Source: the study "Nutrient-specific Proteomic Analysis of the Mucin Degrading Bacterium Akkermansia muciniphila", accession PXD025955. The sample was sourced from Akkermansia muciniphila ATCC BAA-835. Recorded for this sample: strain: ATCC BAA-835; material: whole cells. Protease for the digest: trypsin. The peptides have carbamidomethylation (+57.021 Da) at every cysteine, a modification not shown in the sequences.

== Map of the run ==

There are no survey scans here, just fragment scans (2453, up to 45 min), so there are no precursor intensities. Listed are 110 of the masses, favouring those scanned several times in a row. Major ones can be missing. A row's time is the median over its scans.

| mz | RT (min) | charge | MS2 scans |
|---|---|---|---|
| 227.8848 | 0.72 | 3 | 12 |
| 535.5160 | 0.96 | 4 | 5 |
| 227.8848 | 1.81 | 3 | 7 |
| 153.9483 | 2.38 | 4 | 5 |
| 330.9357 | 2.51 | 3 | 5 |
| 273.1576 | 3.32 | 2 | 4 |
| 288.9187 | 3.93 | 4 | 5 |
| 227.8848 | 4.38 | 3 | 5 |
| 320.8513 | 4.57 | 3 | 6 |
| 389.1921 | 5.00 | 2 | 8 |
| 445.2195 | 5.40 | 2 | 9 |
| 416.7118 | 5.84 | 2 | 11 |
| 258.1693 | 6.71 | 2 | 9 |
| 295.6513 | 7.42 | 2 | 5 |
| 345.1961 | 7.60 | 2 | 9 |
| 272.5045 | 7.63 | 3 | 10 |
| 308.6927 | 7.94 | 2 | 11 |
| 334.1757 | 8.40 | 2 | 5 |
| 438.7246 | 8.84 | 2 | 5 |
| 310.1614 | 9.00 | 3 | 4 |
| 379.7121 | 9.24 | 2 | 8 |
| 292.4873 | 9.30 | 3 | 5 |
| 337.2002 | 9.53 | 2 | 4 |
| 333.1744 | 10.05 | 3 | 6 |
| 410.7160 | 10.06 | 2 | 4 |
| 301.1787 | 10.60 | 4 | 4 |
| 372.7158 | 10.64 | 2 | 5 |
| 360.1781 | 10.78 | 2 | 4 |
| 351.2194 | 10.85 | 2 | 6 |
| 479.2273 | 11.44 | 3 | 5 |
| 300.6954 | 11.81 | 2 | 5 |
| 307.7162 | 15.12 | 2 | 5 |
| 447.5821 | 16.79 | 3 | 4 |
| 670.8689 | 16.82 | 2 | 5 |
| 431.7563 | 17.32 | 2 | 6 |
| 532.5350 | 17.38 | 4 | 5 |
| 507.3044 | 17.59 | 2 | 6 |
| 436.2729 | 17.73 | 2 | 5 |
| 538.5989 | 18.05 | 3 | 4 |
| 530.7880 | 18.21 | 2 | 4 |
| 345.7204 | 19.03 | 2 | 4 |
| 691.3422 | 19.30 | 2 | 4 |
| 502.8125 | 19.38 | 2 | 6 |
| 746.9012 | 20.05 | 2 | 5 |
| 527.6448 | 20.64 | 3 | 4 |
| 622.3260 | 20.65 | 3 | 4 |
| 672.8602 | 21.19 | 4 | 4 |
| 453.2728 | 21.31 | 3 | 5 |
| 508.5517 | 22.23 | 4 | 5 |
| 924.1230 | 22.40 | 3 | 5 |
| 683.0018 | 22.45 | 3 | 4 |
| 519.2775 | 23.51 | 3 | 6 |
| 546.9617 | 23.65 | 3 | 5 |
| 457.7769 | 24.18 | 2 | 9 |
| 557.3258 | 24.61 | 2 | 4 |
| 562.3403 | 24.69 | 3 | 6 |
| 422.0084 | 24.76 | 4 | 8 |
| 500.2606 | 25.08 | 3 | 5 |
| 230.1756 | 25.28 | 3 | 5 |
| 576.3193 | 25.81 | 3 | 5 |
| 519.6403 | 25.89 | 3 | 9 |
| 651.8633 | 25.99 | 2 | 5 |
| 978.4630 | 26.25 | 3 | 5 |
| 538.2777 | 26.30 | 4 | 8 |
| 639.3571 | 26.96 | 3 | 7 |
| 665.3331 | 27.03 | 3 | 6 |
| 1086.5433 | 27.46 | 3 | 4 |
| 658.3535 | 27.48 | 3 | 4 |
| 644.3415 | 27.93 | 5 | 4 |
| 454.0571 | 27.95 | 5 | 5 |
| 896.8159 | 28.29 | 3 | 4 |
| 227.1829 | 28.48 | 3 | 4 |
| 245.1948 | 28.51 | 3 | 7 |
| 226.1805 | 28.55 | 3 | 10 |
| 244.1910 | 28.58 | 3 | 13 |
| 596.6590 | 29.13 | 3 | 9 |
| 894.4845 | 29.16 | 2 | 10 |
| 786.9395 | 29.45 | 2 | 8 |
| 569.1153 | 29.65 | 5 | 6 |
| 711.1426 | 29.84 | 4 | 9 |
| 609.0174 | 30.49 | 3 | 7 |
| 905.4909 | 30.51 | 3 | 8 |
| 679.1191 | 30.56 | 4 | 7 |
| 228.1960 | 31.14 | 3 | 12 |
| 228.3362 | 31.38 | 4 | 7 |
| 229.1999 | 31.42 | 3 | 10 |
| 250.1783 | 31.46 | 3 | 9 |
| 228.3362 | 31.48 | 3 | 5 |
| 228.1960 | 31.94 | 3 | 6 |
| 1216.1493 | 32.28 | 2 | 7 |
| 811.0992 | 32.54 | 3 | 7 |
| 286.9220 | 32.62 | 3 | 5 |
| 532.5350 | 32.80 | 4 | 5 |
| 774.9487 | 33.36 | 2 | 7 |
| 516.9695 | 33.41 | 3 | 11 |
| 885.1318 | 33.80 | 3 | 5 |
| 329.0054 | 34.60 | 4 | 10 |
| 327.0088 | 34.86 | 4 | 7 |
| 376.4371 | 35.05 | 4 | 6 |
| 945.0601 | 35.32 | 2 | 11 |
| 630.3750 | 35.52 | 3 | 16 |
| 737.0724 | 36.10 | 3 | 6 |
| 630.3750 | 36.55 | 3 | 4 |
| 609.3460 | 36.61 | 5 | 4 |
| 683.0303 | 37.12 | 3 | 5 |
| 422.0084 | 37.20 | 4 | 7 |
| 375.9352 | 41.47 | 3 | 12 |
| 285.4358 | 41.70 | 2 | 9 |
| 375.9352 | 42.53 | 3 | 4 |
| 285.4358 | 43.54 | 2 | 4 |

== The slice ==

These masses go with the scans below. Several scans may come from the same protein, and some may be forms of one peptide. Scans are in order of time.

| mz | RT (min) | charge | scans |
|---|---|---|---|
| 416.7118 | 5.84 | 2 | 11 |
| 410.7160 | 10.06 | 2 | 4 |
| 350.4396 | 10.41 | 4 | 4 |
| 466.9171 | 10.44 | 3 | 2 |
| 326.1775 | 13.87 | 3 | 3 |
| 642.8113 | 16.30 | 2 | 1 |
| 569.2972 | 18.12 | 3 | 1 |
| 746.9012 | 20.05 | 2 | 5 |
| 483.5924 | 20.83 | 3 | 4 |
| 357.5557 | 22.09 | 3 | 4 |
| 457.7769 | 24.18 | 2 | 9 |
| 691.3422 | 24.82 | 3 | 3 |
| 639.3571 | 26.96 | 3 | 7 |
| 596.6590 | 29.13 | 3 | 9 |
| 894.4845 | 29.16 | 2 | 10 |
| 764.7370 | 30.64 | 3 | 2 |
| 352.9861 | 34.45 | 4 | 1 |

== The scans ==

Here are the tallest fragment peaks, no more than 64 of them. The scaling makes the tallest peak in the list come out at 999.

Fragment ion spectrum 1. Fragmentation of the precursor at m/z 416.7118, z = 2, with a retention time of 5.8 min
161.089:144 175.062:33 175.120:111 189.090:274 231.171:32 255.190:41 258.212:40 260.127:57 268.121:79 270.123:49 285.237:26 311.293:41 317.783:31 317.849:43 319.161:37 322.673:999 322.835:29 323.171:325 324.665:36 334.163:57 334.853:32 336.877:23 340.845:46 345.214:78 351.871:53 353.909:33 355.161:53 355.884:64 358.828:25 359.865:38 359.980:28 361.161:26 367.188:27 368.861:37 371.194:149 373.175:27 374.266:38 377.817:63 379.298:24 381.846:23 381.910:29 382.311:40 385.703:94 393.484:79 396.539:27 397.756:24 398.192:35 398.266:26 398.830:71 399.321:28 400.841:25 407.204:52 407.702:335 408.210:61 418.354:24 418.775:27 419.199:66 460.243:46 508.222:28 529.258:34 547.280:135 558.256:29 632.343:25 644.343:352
Putative peptide: STPSDVAR, probability 0.80; another sequence or form, probability 0.20
Fragment assignments:
161.089	a_2
175.120	y_1
189.090	b_2
322.673	y_6^2+
355.161	b_4-H2O
373.175	b_4
407.702	p-H2O^2+
460.243	y_4
547.280	y_5
644.343	y_6

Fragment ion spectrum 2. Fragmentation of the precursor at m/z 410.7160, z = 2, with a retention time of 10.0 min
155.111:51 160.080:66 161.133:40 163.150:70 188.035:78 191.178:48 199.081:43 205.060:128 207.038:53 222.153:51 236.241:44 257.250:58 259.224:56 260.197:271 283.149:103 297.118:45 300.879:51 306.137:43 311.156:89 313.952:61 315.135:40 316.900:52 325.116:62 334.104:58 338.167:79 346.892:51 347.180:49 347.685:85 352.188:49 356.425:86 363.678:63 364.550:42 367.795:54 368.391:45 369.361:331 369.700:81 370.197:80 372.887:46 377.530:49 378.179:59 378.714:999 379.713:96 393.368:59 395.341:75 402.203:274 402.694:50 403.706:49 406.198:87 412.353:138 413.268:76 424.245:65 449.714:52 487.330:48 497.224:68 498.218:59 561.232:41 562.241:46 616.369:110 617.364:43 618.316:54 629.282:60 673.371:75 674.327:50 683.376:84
Putative peptide: M(+15.99)GEQVLK, probability 0.90
Fragment assignments:
205.060	b_2
260.197	y_2
334.104	b_3
378.714	p-CH4SO^2+
402.203	p-NH3^2+
487.330	y_4
561.232	b_5
616.369	y_5
674.327	b_6

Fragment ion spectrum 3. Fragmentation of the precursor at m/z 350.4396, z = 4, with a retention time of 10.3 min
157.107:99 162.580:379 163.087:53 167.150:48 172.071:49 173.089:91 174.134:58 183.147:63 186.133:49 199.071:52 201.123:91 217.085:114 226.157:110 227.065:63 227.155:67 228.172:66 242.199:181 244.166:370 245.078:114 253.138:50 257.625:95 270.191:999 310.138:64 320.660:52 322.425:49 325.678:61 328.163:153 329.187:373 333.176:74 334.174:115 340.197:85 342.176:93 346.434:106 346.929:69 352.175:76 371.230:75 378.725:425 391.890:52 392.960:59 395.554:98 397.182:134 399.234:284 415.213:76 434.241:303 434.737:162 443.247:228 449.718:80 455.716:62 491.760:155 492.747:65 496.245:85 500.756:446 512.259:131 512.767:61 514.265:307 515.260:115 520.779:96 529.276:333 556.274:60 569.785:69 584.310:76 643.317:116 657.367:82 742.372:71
Putative peptide: RLEDEVKGGGNPK, probability 0.99
Fragment assignments:
172.071	GN internal
226.157	y_2-H2O
227.065	ED-H2O internal
228.172	VK internal
242.199	a_2
244.166	y_2
245.078	ED internal
270.191	b_2
329.187	y_7^2+
334.174	y_10^3+
340.197	y_3-H2O
378.725	y_8^2+
399.234	b_3
434.241	y_9-H2O^2+
434.737	y_9-NH3^2+
443.247	y_9^2+
491.760	y_10-H2O^2+
496.245	b_4-H2O
500.756	y_10^2+
512.259	b_10-H2O^2+
514.265	b_4
529.276	y_6
556.274	y_11-H2O^2+
569.785	b_11-NH3^2+
643.317	b_5
657.367	y_7
742.372	b_6

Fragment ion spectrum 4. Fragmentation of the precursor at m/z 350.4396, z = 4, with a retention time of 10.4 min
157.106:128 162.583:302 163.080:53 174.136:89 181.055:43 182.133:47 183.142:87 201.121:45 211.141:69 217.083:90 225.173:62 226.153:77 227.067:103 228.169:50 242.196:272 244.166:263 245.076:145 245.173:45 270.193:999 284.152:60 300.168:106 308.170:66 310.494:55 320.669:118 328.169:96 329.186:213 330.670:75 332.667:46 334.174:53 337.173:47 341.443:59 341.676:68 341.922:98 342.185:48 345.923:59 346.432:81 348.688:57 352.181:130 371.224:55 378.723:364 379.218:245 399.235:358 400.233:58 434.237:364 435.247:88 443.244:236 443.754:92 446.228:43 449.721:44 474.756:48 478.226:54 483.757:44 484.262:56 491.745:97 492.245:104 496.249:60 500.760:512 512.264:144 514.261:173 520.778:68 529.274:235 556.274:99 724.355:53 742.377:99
The same precursor as scan 3 and at about the same time. Shared peaks include scan 3's b_6, y_2, y_6, y_7^2+, y_8^2+, y_9^2+, y_10^2+ and y_10^3+.
Putative peptide: RLEDEVKGGGNPK, probability 0.99
Fragment assignments:
217.083	ED-CO internal
227.067	ED-H2O internal
228.169	VK internal
242.196	a_2
244.166	y_2
245.076	ED internal
270.193	b_2
300.168	KGGG internal
329.186	y_7^2+
334.174	y_10^3+
378.723	y_8^2+
399.235	b_3
434.237	y_9-H2O^2+
443.244	y_9^2+
483.757	b_9-H2O^2+
491.745	y_10-H2O^2+
492.245	y_10-NH3^2+
496.249	b_4-H2O
500.760	y_10^2+
512.264	b_10-H2O^2+
514.261	b_4
529.274	y_6
556.274	y_11-H2O^2+
724.355	b_6-H2O
742.377	b_6

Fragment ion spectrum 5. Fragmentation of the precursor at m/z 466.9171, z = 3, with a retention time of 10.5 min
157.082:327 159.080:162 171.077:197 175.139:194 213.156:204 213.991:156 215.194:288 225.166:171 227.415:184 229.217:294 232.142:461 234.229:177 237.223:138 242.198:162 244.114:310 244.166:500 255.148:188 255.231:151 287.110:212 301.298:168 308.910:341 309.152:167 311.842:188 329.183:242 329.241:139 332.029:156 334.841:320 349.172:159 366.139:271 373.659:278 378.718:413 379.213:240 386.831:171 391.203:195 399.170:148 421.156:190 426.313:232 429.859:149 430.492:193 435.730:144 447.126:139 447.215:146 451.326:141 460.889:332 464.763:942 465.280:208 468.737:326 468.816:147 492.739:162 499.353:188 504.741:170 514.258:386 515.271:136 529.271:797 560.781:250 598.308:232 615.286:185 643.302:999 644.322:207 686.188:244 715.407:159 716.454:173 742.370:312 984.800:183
The same neutral mass as scan 3, at another charge and at about the same time. Recurring here: that scan's b_4, b_5, b_6, y_2, y_6, y_7^2+ and y_8^2+.
Putative peptide: RLEDEVKGGGNPK, probability 0.90
Fragment assignments:
242.198	a_2
244.166	y_2
329.183	y_7^2+
378.718	y_8^2+
435.730	b_7^2+
514.258	b_4
529.271	y_6
643.302	b_5
742.370	b_6

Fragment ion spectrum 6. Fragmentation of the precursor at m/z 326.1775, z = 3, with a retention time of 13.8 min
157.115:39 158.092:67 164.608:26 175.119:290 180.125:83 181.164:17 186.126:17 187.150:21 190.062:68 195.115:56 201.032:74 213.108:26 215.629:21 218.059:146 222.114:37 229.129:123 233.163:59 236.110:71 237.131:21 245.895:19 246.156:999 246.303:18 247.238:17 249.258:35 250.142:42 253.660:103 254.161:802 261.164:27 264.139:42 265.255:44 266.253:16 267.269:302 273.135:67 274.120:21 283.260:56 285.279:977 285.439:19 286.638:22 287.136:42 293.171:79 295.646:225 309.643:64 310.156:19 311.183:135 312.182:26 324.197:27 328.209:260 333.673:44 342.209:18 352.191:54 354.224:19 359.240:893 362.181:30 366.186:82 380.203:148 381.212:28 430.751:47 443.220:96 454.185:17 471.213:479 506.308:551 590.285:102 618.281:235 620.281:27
Putative peptide: RPGCFLAR, probability 0.99
Fragment assignments:
158.092	y_1-NH3
175.119	y_1
180.125	y_3^2+
218.059	GC internal
229.129	y_2-NH3
236.110	b_4^2+
237.131	b_2-NH3
246.156	y_2
253.660	y_4^2+
254.161	b_2
293.171	b_3-H2O
309.643	b_5^2+
311.183	b_3
333.673	y_5^2+
359.240	y_3
362.181	y_6^2+
366.186	b_6^2+
443.220	a_4
454.185	b_4-NH3
471.213	b_4
506.308	y_4
590.285	a_5
618.281	b_5

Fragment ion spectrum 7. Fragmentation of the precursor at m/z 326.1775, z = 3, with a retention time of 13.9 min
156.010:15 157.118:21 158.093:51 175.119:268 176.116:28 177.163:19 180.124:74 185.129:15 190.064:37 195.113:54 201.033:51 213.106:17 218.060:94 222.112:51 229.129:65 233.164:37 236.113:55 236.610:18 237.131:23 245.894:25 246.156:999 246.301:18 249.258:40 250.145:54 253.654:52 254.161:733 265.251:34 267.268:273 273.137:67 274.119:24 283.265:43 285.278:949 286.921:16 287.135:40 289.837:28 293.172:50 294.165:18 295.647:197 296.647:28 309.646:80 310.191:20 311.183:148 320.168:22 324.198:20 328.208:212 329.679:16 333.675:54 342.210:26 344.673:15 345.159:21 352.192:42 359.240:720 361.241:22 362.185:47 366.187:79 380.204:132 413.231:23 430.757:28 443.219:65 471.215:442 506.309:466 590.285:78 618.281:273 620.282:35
The same precursor as scan 6 and at about the same time. Recurring here: scan 6's y_1, y_2, y_3, y_3^2+, y_4, y_4^2+, y_5^2+ and y_6^2+.
Putative peptide: RPGCFLAR, probability 0.99
Fragment assignments:
158.093	y_1-NH3
175.119	y_1
180.124	y_3^2+
185.129	LA internal
190.064	GC-CO internal
218.060	GC internal
229.129	y_2-NH3
236.113	b_4^2+
237.131	b_2-NH3
246.156	y_2
253.654	y_4^2+
254.161	b_2
293.172	b_3-H2O
309.646	b_5^2+
311.183	b_3
333.675	y_5^2+
342.210	y_3-NH3
359.240	y_3
362.185	y_6^2+
366.187	b_6^2+
443.219	a_4
471.215	b_4
506.309	y_4
590.285	a_5
618.281	b_5

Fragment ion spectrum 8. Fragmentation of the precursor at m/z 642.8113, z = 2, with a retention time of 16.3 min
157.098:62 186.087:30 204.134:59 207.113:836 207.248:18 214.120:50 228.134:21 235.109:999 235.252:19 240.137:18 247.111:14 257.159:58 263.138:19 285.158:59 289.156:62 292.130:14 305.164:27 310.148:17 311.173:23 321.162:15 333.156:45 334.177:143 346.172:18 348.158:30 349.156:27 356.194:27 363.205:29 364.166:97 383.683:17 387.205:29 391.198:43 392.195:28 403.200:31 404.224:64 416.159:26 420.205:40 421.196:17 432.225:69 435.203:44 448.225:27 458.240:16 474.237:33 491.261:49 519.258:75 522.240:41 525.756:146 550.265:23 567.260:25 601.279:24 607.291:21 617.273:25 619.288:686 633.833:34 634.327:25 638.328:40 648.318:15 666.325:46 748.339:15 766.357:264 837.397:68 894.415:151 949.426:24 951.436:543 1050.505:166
Putative peptide: AYVGGAFPSACGK, probability 0.90
Fragment assignments:
157.098	VG internal
186.087	GGA internal
204.134	y_2
207.113	a_2
214.120	VGG internal
235.109	b_2
263.138	YV internal
285.158	VGGA internal
310.148	y_6^2+
333.156	GGAF internal
334.177	b_3
363.205	a_4
364.166	y_3
383.683	y_7^2+
391.198	b_4
403.200	AFPS internal
416.159	PSAC internal
435.203	y_4
448.225	b_5
491.261	a_6
519.258	b_6
522.240	y_5
525.756	y_11^2+
601.279	y_6-H2O
607.291	y_12^2+
619.288	y_6
638.328	a_7
648.318	b_7-H2O
666.325	b_7
766.357	y_7
837.397	y_8
894.415	y_9
951.436	y_10
1050.505	y_11

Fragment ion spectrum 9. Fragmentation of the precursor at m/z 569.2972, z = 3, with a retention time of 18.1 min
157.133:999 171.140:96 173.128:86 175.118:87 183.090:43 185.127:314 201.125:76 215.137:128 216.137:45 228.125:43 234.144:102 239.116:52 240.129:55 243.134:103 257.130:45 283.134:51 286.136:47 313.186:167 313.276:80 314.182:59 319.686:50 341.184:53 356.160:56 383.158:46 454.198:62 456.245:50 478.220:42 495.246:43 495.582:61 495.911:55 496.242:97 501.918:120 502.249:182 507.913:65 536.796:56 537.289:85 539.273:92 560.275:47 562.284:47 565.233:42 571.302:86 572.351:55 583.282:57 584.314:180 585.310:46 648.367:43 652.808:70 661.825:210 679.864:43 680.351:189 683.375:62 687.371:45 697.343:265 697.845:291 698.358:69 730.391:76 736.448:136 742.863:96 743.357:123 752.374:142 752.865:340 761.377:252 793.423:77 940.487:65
Putative peptide: AIQAGTSHFLGQNFSK, probability 0.90
Fragment assignments:
157.133	a_2
185.127	b_2
216.137	y_2-H2O
234.144	y_2
313.186	b_3
539.273	y_9^2+
661.825	y_12^2+
697.343	y_13^2+
697.845	y_13^2+ 13C
752.374	y_14-H2O^2+
752.865	y_14-NH3^2+
761.377	y_14^2+
793.423	y_7
940.487	y_8

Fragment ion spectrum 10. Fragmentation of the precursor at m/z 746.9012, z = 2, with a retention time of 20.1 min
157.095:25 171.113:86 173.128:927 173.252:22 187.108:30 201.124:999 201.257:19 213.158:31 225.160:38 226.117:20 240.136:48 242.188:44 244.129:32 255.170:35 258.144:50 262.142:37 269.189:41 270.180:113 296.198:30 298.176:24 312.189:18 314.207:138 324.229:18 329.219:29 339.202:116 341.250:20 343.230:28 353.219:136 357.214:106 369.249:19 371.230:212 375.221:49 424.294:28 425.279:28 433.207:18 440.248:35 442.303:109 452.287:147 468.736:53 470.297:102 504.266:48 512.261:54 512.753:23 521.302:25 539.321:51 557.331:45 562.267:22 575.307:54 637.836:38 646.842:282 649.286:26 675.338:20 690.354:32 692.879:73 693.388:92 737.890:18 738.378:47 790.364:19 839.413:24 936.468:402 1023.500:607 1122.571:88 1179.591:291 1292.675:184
Putative peptide: TVLGVSPTYAELDK, probability 0.99
Fragment assignments:
171.113	LG internal
173.128	a_2
187.108	VS internal
201.124	b_2
213.158	VL internal
244.129	y_2-H2O
262.142	y_2
270.180	VLG internal
296.198	b_3-H2O
314.207	b_3
353.219	b_4-H2O
357.214	y_3-H2O
369.249	VLGV internal
371.230	b_4
375.221	y_3
433.207	PTYA internal
442.303	a_5
452.287	b_5-H2O
468.736	y_8^2+
470.297	b_5
504.266	y_4
512.261	y_9^2+
539.321	b_6-H2O
557.331	b_6
575.307	y_5
637.836	y_12-H2O^2+
646.842	y_12^2+
675.338	PTYAEL internal
737.890	p-H2O^2+
839.413	y_7
936.468	y_8
1023.500	y_9
1122.571	y_10
1179.591	y_11
1292.675	y_12

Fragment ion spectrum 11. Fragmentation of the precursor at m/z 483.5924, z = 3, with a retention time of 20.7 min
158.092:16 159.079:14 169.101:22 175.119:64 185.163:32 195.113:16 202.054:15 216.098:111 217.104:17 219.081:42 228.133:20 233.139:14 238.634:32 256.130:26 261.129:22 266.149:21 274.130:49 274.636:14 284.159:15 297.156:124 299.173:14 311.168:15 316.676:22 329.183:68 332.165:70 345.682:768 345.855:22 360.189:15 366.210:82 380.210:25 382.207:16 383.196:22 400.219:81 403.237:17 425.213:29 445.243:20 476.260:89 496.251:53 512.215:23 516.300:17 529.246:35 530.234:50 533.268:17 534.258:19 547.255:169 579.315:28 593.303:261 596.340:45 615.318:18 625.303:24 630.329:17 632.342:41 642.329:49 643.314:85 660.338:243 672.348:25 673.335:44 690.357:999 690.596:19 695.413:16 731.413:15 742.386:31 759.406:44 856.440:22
Putative peptide: TNLAM(+15.99)LVPPASYR, probability 0.99
Fragment assignments:
158.092	y_1-NH3
175.119	y_1
195.113	PP internal
216.098	b_2
219.081	AM(+15.99) internal
228.133	NL internal
256.130	PAS internal
261.129	M(+15.99)L internal
266.149	PPA internal
297.156	y_5^2+
299.173	NLA internal
311.168	b_3-H2O
329.183	b_3
332.165	LAM(+15.99) internal
345.682	y_6^2+
382.207	b_4-H2O
383.196	b_4-NH3
400.219	b_4
425.213	y_3
496.251	y_4
529.246	b_5-H2O
547.255	b_5
593.303	y_5
596.340	b_6-CH4SO
632.342	a_6
642.329	b_6-H2O
643.314	b_6-NH3
660.338	b_6
672.348	y_6-H2O
673.335	y_6-NH3
690.357	y_6
695.413	b_7-CH4SO
731.413	a_7
742.386	b_7-NH3
759.406	b_7

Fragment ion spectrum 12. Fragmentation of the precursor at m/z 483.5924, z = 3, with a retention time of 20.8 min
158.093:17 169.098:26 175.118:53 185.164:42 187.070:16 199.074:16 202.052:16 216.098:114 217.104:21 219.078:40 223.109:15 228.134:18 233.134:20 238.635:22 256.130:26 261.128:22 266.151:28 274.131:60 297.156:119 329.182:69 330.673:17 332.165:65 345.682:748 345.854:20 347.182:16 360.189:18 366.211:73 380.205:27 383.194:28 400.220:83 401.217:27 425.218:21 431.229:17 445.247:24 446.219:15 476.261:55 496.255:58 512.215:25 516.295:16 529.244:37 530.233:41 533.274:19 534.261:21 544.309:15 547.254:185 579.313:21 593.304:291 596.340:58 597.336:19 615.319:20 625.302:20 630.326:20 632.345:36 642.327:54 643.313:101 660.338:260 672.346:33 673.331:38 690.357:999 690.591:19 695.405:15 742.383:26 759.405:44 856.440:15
Same precursor as scan 11 and at about the same time. Recurring here: that scan's b_7, y_1, y_3, y_4, y_5, y_5^2+, y_6 and y_6^2+.
Putative peptide: TNLAM(+15.99)LVPPASYR, probability 0.99
Fragment assignments:
158.093	y_1-NH3
169.098	PA internal
175.118	y_1
199.074	b_2-NH3
216.098	b_2
219.078	AM(+15.99) internal
228.134	NL internal
233.134	M(+15.99)L-CO internal
256.130	PAS internal
261.128	M(+15.99)L internal
266.151	PPA internal
297.156	y_5^2+
329.182	b_3
332.165	LAM(+15.99) internal
345.682	y_6^2+
383.194	b_4-NH3
400.220	b_4
425.218	y_3
431.229	AM(+15.99)LV internal
445.247	LAM(+15.99)L internal
496.255	y_4
529.244	b_5-H2O
530.233	b_5-NH3
547.254	b_5
593.304	y_5
596.340	b_6-CH4SO
632.345	a_6
642.327	b_6-H2O
643.313	b_6-NH3
660.338	b_6
672.346	y_6-H2O
673.331	y_6-NH3
690.357	y_6
695.405	b_7-CH4SO
742.383	b_7-NH3
759.405	b_7

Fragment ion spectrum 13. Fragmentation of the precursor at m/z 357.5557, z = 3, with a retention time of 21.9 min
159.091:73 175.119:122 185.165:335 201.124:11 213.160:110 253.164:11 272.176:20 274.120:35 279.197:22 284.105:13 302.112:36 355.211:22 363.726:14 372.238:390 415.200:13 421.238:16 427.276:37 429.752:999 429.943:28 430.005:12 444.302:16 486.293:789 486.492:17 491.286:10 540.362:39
Putative peptide: VLDWILRR, probability 0.99
Fragment assignments:
159.091	imm(W)
175.119	y_1
185.165	a_2
213.160	b_2
274.120	DW-CO internal
279.197	y_4^2+
302.112	DW internal
363.726	y_5-NH3^2+
372.238	y_5^2+
415.200	LDW internal
421.238	y_6-NH3^2+
427.276	y_3-NH3
429.752	y_6^2+
444.302	y_3
486.293	y_7^2+
540.362	y_4-NH3

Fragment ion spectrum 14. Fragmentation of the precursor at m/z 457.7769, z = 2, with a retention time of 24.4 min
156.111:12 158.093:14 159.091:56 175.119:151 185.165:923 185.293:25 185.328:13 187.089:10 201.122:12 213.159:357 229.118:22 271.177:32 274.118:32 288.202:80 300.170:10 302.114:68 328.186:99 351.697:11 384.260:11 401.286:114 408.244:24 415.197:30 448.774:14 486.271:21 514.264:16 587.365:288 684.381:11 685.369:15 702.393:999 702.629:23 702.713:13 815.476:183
Against scan 13, this peptide measures about 156.11 Da lighter. Recurring here: that scan's b_2 and y_1. Moved by the same mass, divided by the ion's charge: that scan's y_3 to 288.202 (y_2 here), y_6^2+ to 351.697 (y_5^2+ here), y_7^2+ to 408.244 (y_6^2+ here).
Putative peptide: VLDWILR, probability 0.99
Fragment assignments:
158.093	y_1-NH3
159.091	imm(W)
175.119	y_1
185.165	a_2
201.122	LD-CO internal
213.159	b_2
229.118	LD internal
271.177	y_2-NH3
274.118	DW-CO internal
288.202	y_2
300.170	WI internal
302.114	DW internal
328.186	b_3
351.697	y_5^2+
384.260	y_3-NH3
401.286	y_3
408.244	y_6^2+
415.197	LDW internal
448.774	p-H2O^2+
486.271	a_4
514.264	b_4
587.365	y_4
684.381	y_5-H2O
685.369	y_5-NH3
702.393	y_5
815.476	y_6

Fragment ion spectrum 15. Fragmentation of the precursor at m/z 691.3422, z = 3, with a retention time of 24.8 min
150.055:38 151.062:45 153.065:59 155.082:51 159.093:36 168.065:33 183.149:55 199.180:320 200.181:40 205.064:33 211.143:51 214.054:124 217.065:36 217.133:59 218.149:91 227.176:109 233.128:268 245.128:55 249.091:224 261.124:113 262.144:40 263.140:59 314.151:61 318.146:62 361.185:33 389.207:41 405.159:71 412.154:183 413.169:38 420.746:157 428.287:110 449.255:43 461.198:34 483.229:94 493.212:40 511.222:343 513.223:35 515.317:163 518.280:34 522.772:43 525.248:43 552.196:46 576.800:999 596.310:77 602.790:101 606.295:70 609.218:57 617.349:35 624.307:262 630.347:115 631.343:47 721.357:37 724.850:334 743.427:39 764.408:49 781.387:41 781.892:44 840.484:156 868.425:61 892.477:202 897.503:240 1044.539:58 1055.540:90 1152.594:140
Putative peptide: TM(+15.99)YVIPFCM(+15.99)GPLDSPLAK, probability 0.90
Fragment assignments:
155.082	GP internal
183.149	IP-CO internal
205.064	M(+15.99)G internal
211.143	IP internal
217.133	PF-CO internal
218.149	y_2
245.128	PF internal
249.091	b_2
263.140	YV internal
405.159	PFC internal
412.154	b_3
420.746	y_8^2+
428.287	y_4
449.255	y_9^2+
483.229	a_4
493.212	b_4-H2O
511.222	b_4
515.317	y_5
522.772	y_10^2+
552.196	PFCM(+15.99) internal
596.310	a_5
602.790	y_11^2+
606.295	b_5-H2O
609.218	PFCM(+15.99)G internal
624.307	b_5
630.347	y_6
721.357	b_6
724.850	y_13^2+
743.427	y_7
781.387	y_14^2+
781.892	y_14^2+ 13C
840.484	y_8
868.425	b_7
897.503	y_9
1044.539	y_10

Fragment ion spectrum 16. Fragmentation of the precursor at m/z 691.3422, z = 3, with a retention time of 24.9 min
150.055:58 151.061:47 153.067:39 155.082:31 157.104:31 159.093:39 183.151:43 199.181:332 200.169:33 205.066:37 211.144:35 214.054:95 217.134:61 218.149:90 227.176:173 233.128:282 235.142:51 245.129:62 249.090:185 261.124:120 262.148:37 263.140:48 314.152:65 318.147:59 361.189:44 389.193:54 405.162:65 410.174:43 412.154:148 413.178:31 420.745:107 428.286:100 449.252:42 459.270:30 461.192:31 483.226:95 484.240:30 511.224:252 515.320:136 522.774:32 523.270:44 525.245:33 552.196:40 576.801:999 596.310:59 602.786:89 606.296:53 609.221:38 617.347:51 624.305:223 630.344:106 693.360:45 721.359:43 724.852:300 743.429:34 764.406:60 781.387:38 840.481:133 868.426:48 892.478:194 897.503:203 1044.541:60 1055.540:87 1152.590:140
The same precursor as scan 15 and at about the same time. Recurring here: that scan's y_8^2+, y_9, y_9^2+, y_10, y_10^2+, y_11^2+, y_13^2+ and y_14^2+.
Putative peptide: TM(+15.99)YVIPFCM(+15.99)GPLDSPLAK, probability 0.90
Fragment assignments:
218.149	y_2
249.090	b_2
405.162	PFC internal
410.174	M(+15.99)YV internal
412.154	b_3
420.745	y_8^2+
428.286	y_4
449.252	y_9^2+
483.226	a_4
511.224	b_4
515.320	y_5
522.774	y_10^2+
552.196	PFCM(+15.99) internal
596.310	a_5
602.786	y_11^2+
606.296	b_5-H2O
624.305	b_5
630.344	y_6
693.360	a_6
721.359	b_6
724.852	y_13^2+
743.429	y_7
781.387	y_14^2+
840.481	y_8
868.426	b_7
897.503	y_9
1044.541	y_10

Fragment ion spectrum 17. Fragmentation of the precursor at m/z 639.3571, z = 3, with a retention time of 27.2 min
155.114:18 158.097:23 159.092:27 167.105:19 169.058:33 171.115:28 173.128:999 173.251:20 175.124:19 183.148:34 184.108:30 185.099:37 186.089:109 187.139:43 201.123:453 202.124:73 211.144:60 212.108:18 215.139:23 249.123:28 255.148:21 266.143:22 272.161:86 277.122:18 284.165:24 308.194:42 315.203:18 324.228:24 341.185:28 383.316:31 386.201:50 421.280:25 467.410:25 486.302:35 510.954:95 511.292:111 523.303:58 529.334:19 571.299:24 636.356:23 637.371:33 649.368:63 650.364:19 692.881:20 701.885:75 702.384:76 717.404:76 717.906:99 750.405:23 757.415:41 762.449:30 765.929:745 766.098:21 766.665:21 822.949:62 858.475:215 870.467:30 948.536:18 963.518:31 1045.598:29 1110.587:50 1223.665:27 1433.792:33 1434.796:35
Putative peptide: TVANPPLIFNVNWFRK, probability 0.99
Fragment assignments:
159.092	imm(W)
173.128	a_2
183.148	PL-CO internal
201.123	b_2
202.124	b_2 13C
211.144	PL internal
272.161	b_3
308.194	PPL internal
324.228	PLI internal
386.201	b_4
421.280	PPLI internal
636.356	y_4
717.404	y_11^2+
717.906	y_11^2+ 13C
750.405	y_5
757.415	y_12-NH3^2+
765.929	y_12^2+
822.949	y_13^2+
858.475	y_14^2+
963.518	y_7
1110.587	y_8
1223.665	y_9
1433.792	y_11
1434.796	y_11 13C

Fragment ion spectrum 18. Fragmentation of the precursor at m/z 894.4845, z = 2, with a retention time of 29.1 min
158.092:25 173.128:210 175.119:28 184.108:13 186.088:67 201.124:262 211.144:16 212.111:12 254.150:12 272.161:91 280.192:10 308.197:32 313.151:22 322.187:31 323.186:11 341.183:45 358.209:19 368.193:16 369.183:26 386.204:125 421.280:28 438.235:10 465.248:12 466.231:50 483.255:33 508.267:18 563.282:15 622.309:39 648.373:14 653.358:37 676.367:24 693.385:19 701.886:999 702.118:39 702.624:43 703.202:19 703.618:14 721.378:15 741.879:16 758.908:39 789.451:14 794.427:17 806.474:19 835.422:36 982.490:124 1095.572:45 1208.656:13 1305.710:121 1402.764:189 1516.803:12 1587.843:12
Against scan 17, the neutral mass is about 128.10 Da lighter. Shared peaks include scan 17's b_2, b_3 and b_4. Moved by the same mass: that scan's y_4 to 508.267 (y_3 here), y_5 to 622.309 (y_4 here), y_7 to 835.422 (y_6 here), y_8 to 982.490 (y_7 here), y_9 to 1095.572 (y_8 here).
Putative peptide: TVANPPLIFNVNWFR, probability 0.99
Fragment assignments:
158.092	y_1-NH3
173.128	a_2
175.119	y_1
186.088	AN internal
201.124	b_2
211.144	PL internal
254.150	b_3-H2O
272.161	b_3
308.197	PPL internal
322.187	y_2
358.209	a_4
368.193	b_4-H2O
386.204	b_4
421.280	PPLI internal
465.248	b_5-H2O
466.231	b_5-NH3
483.255	b_5
508.267	y_3
563.282	b_6-NH3
622.309	y_4
653.358	y_10^2+
676.367	b_7-NH3
701.886	y_11^2+
721.378	y_5
758.908	y_12^2+
789.451	b_8-NH3
794.427	y_13^2+
806.474	b_8
835.422	y_6
982.490	y_7
1095.572	y_8
1208.656	y_9
1305.710	y_10
1402.764	y_11
1516.803	y_12
1587.843	y_13

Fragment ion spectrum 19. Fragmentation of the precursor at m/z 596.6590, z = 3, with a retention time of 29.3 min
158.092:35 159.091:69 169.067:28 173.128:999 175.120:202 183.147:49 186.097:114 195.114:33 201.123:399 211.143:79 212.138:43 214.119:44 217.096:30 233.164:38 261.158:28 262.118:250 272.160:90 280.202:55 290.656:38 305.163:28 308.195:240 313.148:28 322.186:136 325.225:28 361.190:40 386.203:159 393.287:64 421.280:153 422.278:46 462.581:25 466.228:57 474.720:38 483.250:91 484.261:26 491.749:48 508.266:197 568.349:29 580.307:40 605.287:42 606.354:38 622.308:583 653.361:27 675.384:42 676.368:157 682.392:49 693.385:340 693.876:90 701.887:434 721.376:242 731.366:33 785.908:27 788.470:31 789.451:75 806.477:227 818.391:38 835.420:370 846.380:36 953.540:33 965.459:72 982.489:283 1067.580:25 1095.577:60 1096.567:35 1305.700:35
Same neutral mass as scan 18, in a different charge state and at about the same time. Shared peaks include that scan's y_4, y_5, y_6, y_7, y_8, y_10, y_10^2+ and y_11^2+.
Putative peptide: TVANPPLIFNVNWFR, probability 0.99
Fragment assignments:
158.092	y_1-NH3
159.091	imm(W)
173.128	a_2
175.120	y_1
195.114	PP internal
201.123	b_2
211.143	PL internal
214.119	NV internal
233.164	IF-CO internal
261.158	IF internal
262.118	FN internal
272.160	b_3
305.163	y_2-NH3
308.195	PPL internal
322.186	y_2
361.190	y_5^2+
386.203	b_4
421.280	PPLI internal
466.228	b_5-NH3
483.250	b_5
491.749	y_7^2+
508.266	y_3
568.349	PPLIF internal
580.307	b_6
605.287	y_4-NH3
622.308	y_4
653.361	y_10^2+
675.384	b_7-H2O
676.368	b_7-NH3
682.392	PPLIFN internal
693.385	b_7
701.887	y_11^2+
721.376	y_5
785.908	y_13-NH3^2+
788.470	b_8-H2O
789.451	b_8-NH3
806.477	b_8
818.391	y_6-NH3
835.420	y_6
953.540	b_9
965.459	y_7-NH3
982.489	y_7
1067.580	b_10
1095.577	y_8
1305.700	y_10

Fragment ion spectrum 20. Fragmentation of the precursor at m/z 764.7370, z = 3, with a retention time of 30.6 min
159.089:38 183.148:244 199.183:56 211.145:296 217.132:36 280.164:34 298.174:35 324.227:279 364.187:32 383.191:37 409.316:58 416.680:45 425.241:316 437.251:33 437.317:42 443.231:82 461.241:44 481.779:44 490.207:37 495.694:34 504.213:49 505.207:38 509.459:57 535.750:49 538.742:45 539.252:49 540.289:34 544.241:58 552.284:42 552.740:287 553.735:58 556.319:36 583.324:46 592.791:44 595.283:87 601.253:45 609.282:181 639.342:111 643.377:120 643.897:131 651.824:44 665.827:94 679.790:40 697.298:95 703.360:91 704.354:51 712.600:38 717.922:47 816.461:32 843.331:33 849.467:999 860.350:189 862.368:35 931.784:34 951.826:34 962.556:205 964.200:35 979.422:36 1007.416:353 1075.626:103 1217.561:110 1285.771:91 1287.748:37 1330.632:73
Putative peptide: DTGHTNAYFPLLIPISYLEK, probability 0.90
Fragment assignments:
183.148	PL-CO internal
211.145	PL internal
280.164	PIS-H2O internal
298.174	PIS internal
324.227	PLL internal
364.187	ISY internal
425.241	y_7^2+
461.241	PISY internal
481.779	y_8^2+
495.694	b_9-NH3^2+
504.213	b_9^2+
552.740	b_10^2+
609.282	b_11^2+
639.342	y_5
665.827	b_12^2+
697.298	b_7
703.360	PISYLE internal
843.331	b_8-NH3
849.467	y_7
860.350	b_8
962.556	y_8
979.422	a_9
1007.416	b_9
1075.626	y_9
1217.561	b_11
1285.771	y_11
1330.632	b_12

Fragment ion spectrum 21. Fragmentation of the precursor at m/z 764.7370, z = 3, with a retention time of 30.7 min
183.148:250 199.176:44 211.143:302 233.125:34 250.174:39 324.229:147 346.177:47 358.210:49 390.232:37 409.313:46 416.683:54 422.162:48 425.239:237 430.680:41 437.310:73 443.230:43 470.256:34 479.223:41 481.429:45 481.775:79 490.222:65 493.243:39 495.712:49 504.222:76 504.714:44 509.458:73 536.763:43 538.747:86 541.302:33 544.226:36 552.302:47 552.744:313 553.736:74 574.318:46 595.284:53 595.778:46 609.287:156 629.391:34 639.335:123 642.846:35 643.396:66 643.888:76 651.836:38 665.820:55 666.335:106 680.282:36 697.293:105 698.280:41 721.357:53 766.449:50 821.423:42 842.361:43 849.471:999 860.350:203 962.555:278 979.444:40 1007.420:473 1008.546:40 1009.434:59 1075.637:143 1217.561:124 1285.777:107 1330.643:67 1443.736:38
Same precursor as scan 20 and at about the same time. Recurring here: that scan's b_12^2+, y_5, y_7, y_7^2+, y_8, y_8^2+, y_9 and y_11.
Putative peptide: DTGHTNAYFPLLIPISYLEK, probability 0.90
Fragment assignments:
183.148	PL-CO internal
211.143	PL internal
324.229	PLL internal
358.210	FPL internal
422.162	b_8-NH3^2+
425.239	y_7^2+
430.680	b_8^2+
437.310	PLLI internal
481.775	y_8^2+
504.222	b_9^2+
544.226	b_10-NH3^2+
552.302	y_4
552.744	b_10^2+
609.287	b_11^2+
639.335	y_5
643.396	y_11^2+
665.820	b_12^2+
697.293	b_7
849.471	y_7
860.350	b_8
962.555	y_8
1007.420	b_9
1075.637	y_9
1217.561	b_11
1285.777	y_11
1330.643	b_12
1443.736	b_13

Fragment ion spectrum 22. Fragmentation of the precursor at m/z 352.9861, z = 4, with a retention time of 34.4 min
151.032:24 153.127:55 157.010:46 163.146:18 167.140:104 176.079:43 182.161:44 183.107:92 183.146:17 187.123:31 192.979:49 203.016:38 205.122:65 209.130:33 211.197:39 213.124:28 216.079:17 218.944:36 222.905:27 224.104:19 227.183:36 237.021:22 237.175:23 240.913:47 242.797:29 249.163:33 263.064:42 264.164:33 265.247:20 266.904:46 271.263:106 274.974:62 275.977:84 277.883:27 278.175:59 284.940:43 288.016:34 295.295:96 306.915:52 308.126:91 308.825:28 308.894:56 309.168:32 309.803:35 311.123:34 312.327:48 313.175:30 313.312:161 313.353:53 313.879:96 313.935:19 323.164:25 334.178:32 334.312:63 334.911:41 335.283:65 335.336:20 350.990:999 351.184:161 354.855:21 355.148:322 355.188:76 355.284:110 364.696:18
Putative peptide: not identified

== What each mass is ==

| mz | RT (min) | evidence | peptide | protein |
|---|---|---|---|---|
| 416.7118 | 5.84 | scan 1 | STPSDVAR (uncertain) | pckG, if the peptide is right |
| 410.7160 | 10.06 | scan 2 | M(+15.99)GEQVLK | pckG |
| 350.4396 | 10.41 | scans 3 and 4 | RLEDEVKGGGNPK | pckG |
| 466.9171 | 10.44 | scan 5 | RLEDEVKGGGNPK | pckG |
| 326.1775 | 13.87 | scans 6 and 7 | RPGCFLAR | pckG |
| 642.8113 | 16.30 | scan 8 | AYVGGAFPSACGK | pckG |
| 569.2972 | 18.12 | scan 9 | AIQAGTSHFLGQNFSK | proS |
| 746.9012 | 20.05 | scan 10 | TVLGVSPTYAELDK | pckG |
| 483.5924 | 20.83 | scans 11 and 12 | TNLAM(+15.99)LVPPASYR | pckG |
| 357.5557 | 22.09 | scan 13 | VLDWILRR | pckG |
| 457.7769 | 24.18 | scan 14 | VLDWILR | pckG |
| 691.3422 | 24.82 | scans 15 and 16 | TM(+15.99)YVIPFCM(+15.99)GPLDSPLAK | pckG |
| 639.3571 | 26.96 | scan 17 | TVANPPLIFNVNWFRK | pckG |
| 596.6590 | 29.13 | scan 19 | TVANPPLIFNVNWFR | pckG |
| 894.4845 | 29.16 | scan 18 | TVANPPLIFNVNWFR | pckG |
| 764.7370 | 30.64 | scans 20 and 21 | DTGHTNAYFPLLIPISYLEK | proS |
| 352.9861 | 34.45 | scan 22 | unknown | - |

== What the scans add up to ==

- Scans 2, 3, 4, 5, 6, 7, 8, 10, 11, 12, 13, 14, 15, 16, 17, 18 and 19: 11 peptides of Phosphoenolpyruvate carboxykinase [GTP] (pckG, B2URF0). These scans cover residues 55-62, 113-130, 151-170, 264-289, 491-506, 523-530 and 540-553 of its 608 residues. Scan 1 may belong here too.
- Scans 9, 20 and 21: 2 peptides of Proline--tRNA ligase (proS, B2UL92). These scans cover residues 61-80 and 240-255 of its 506 residues.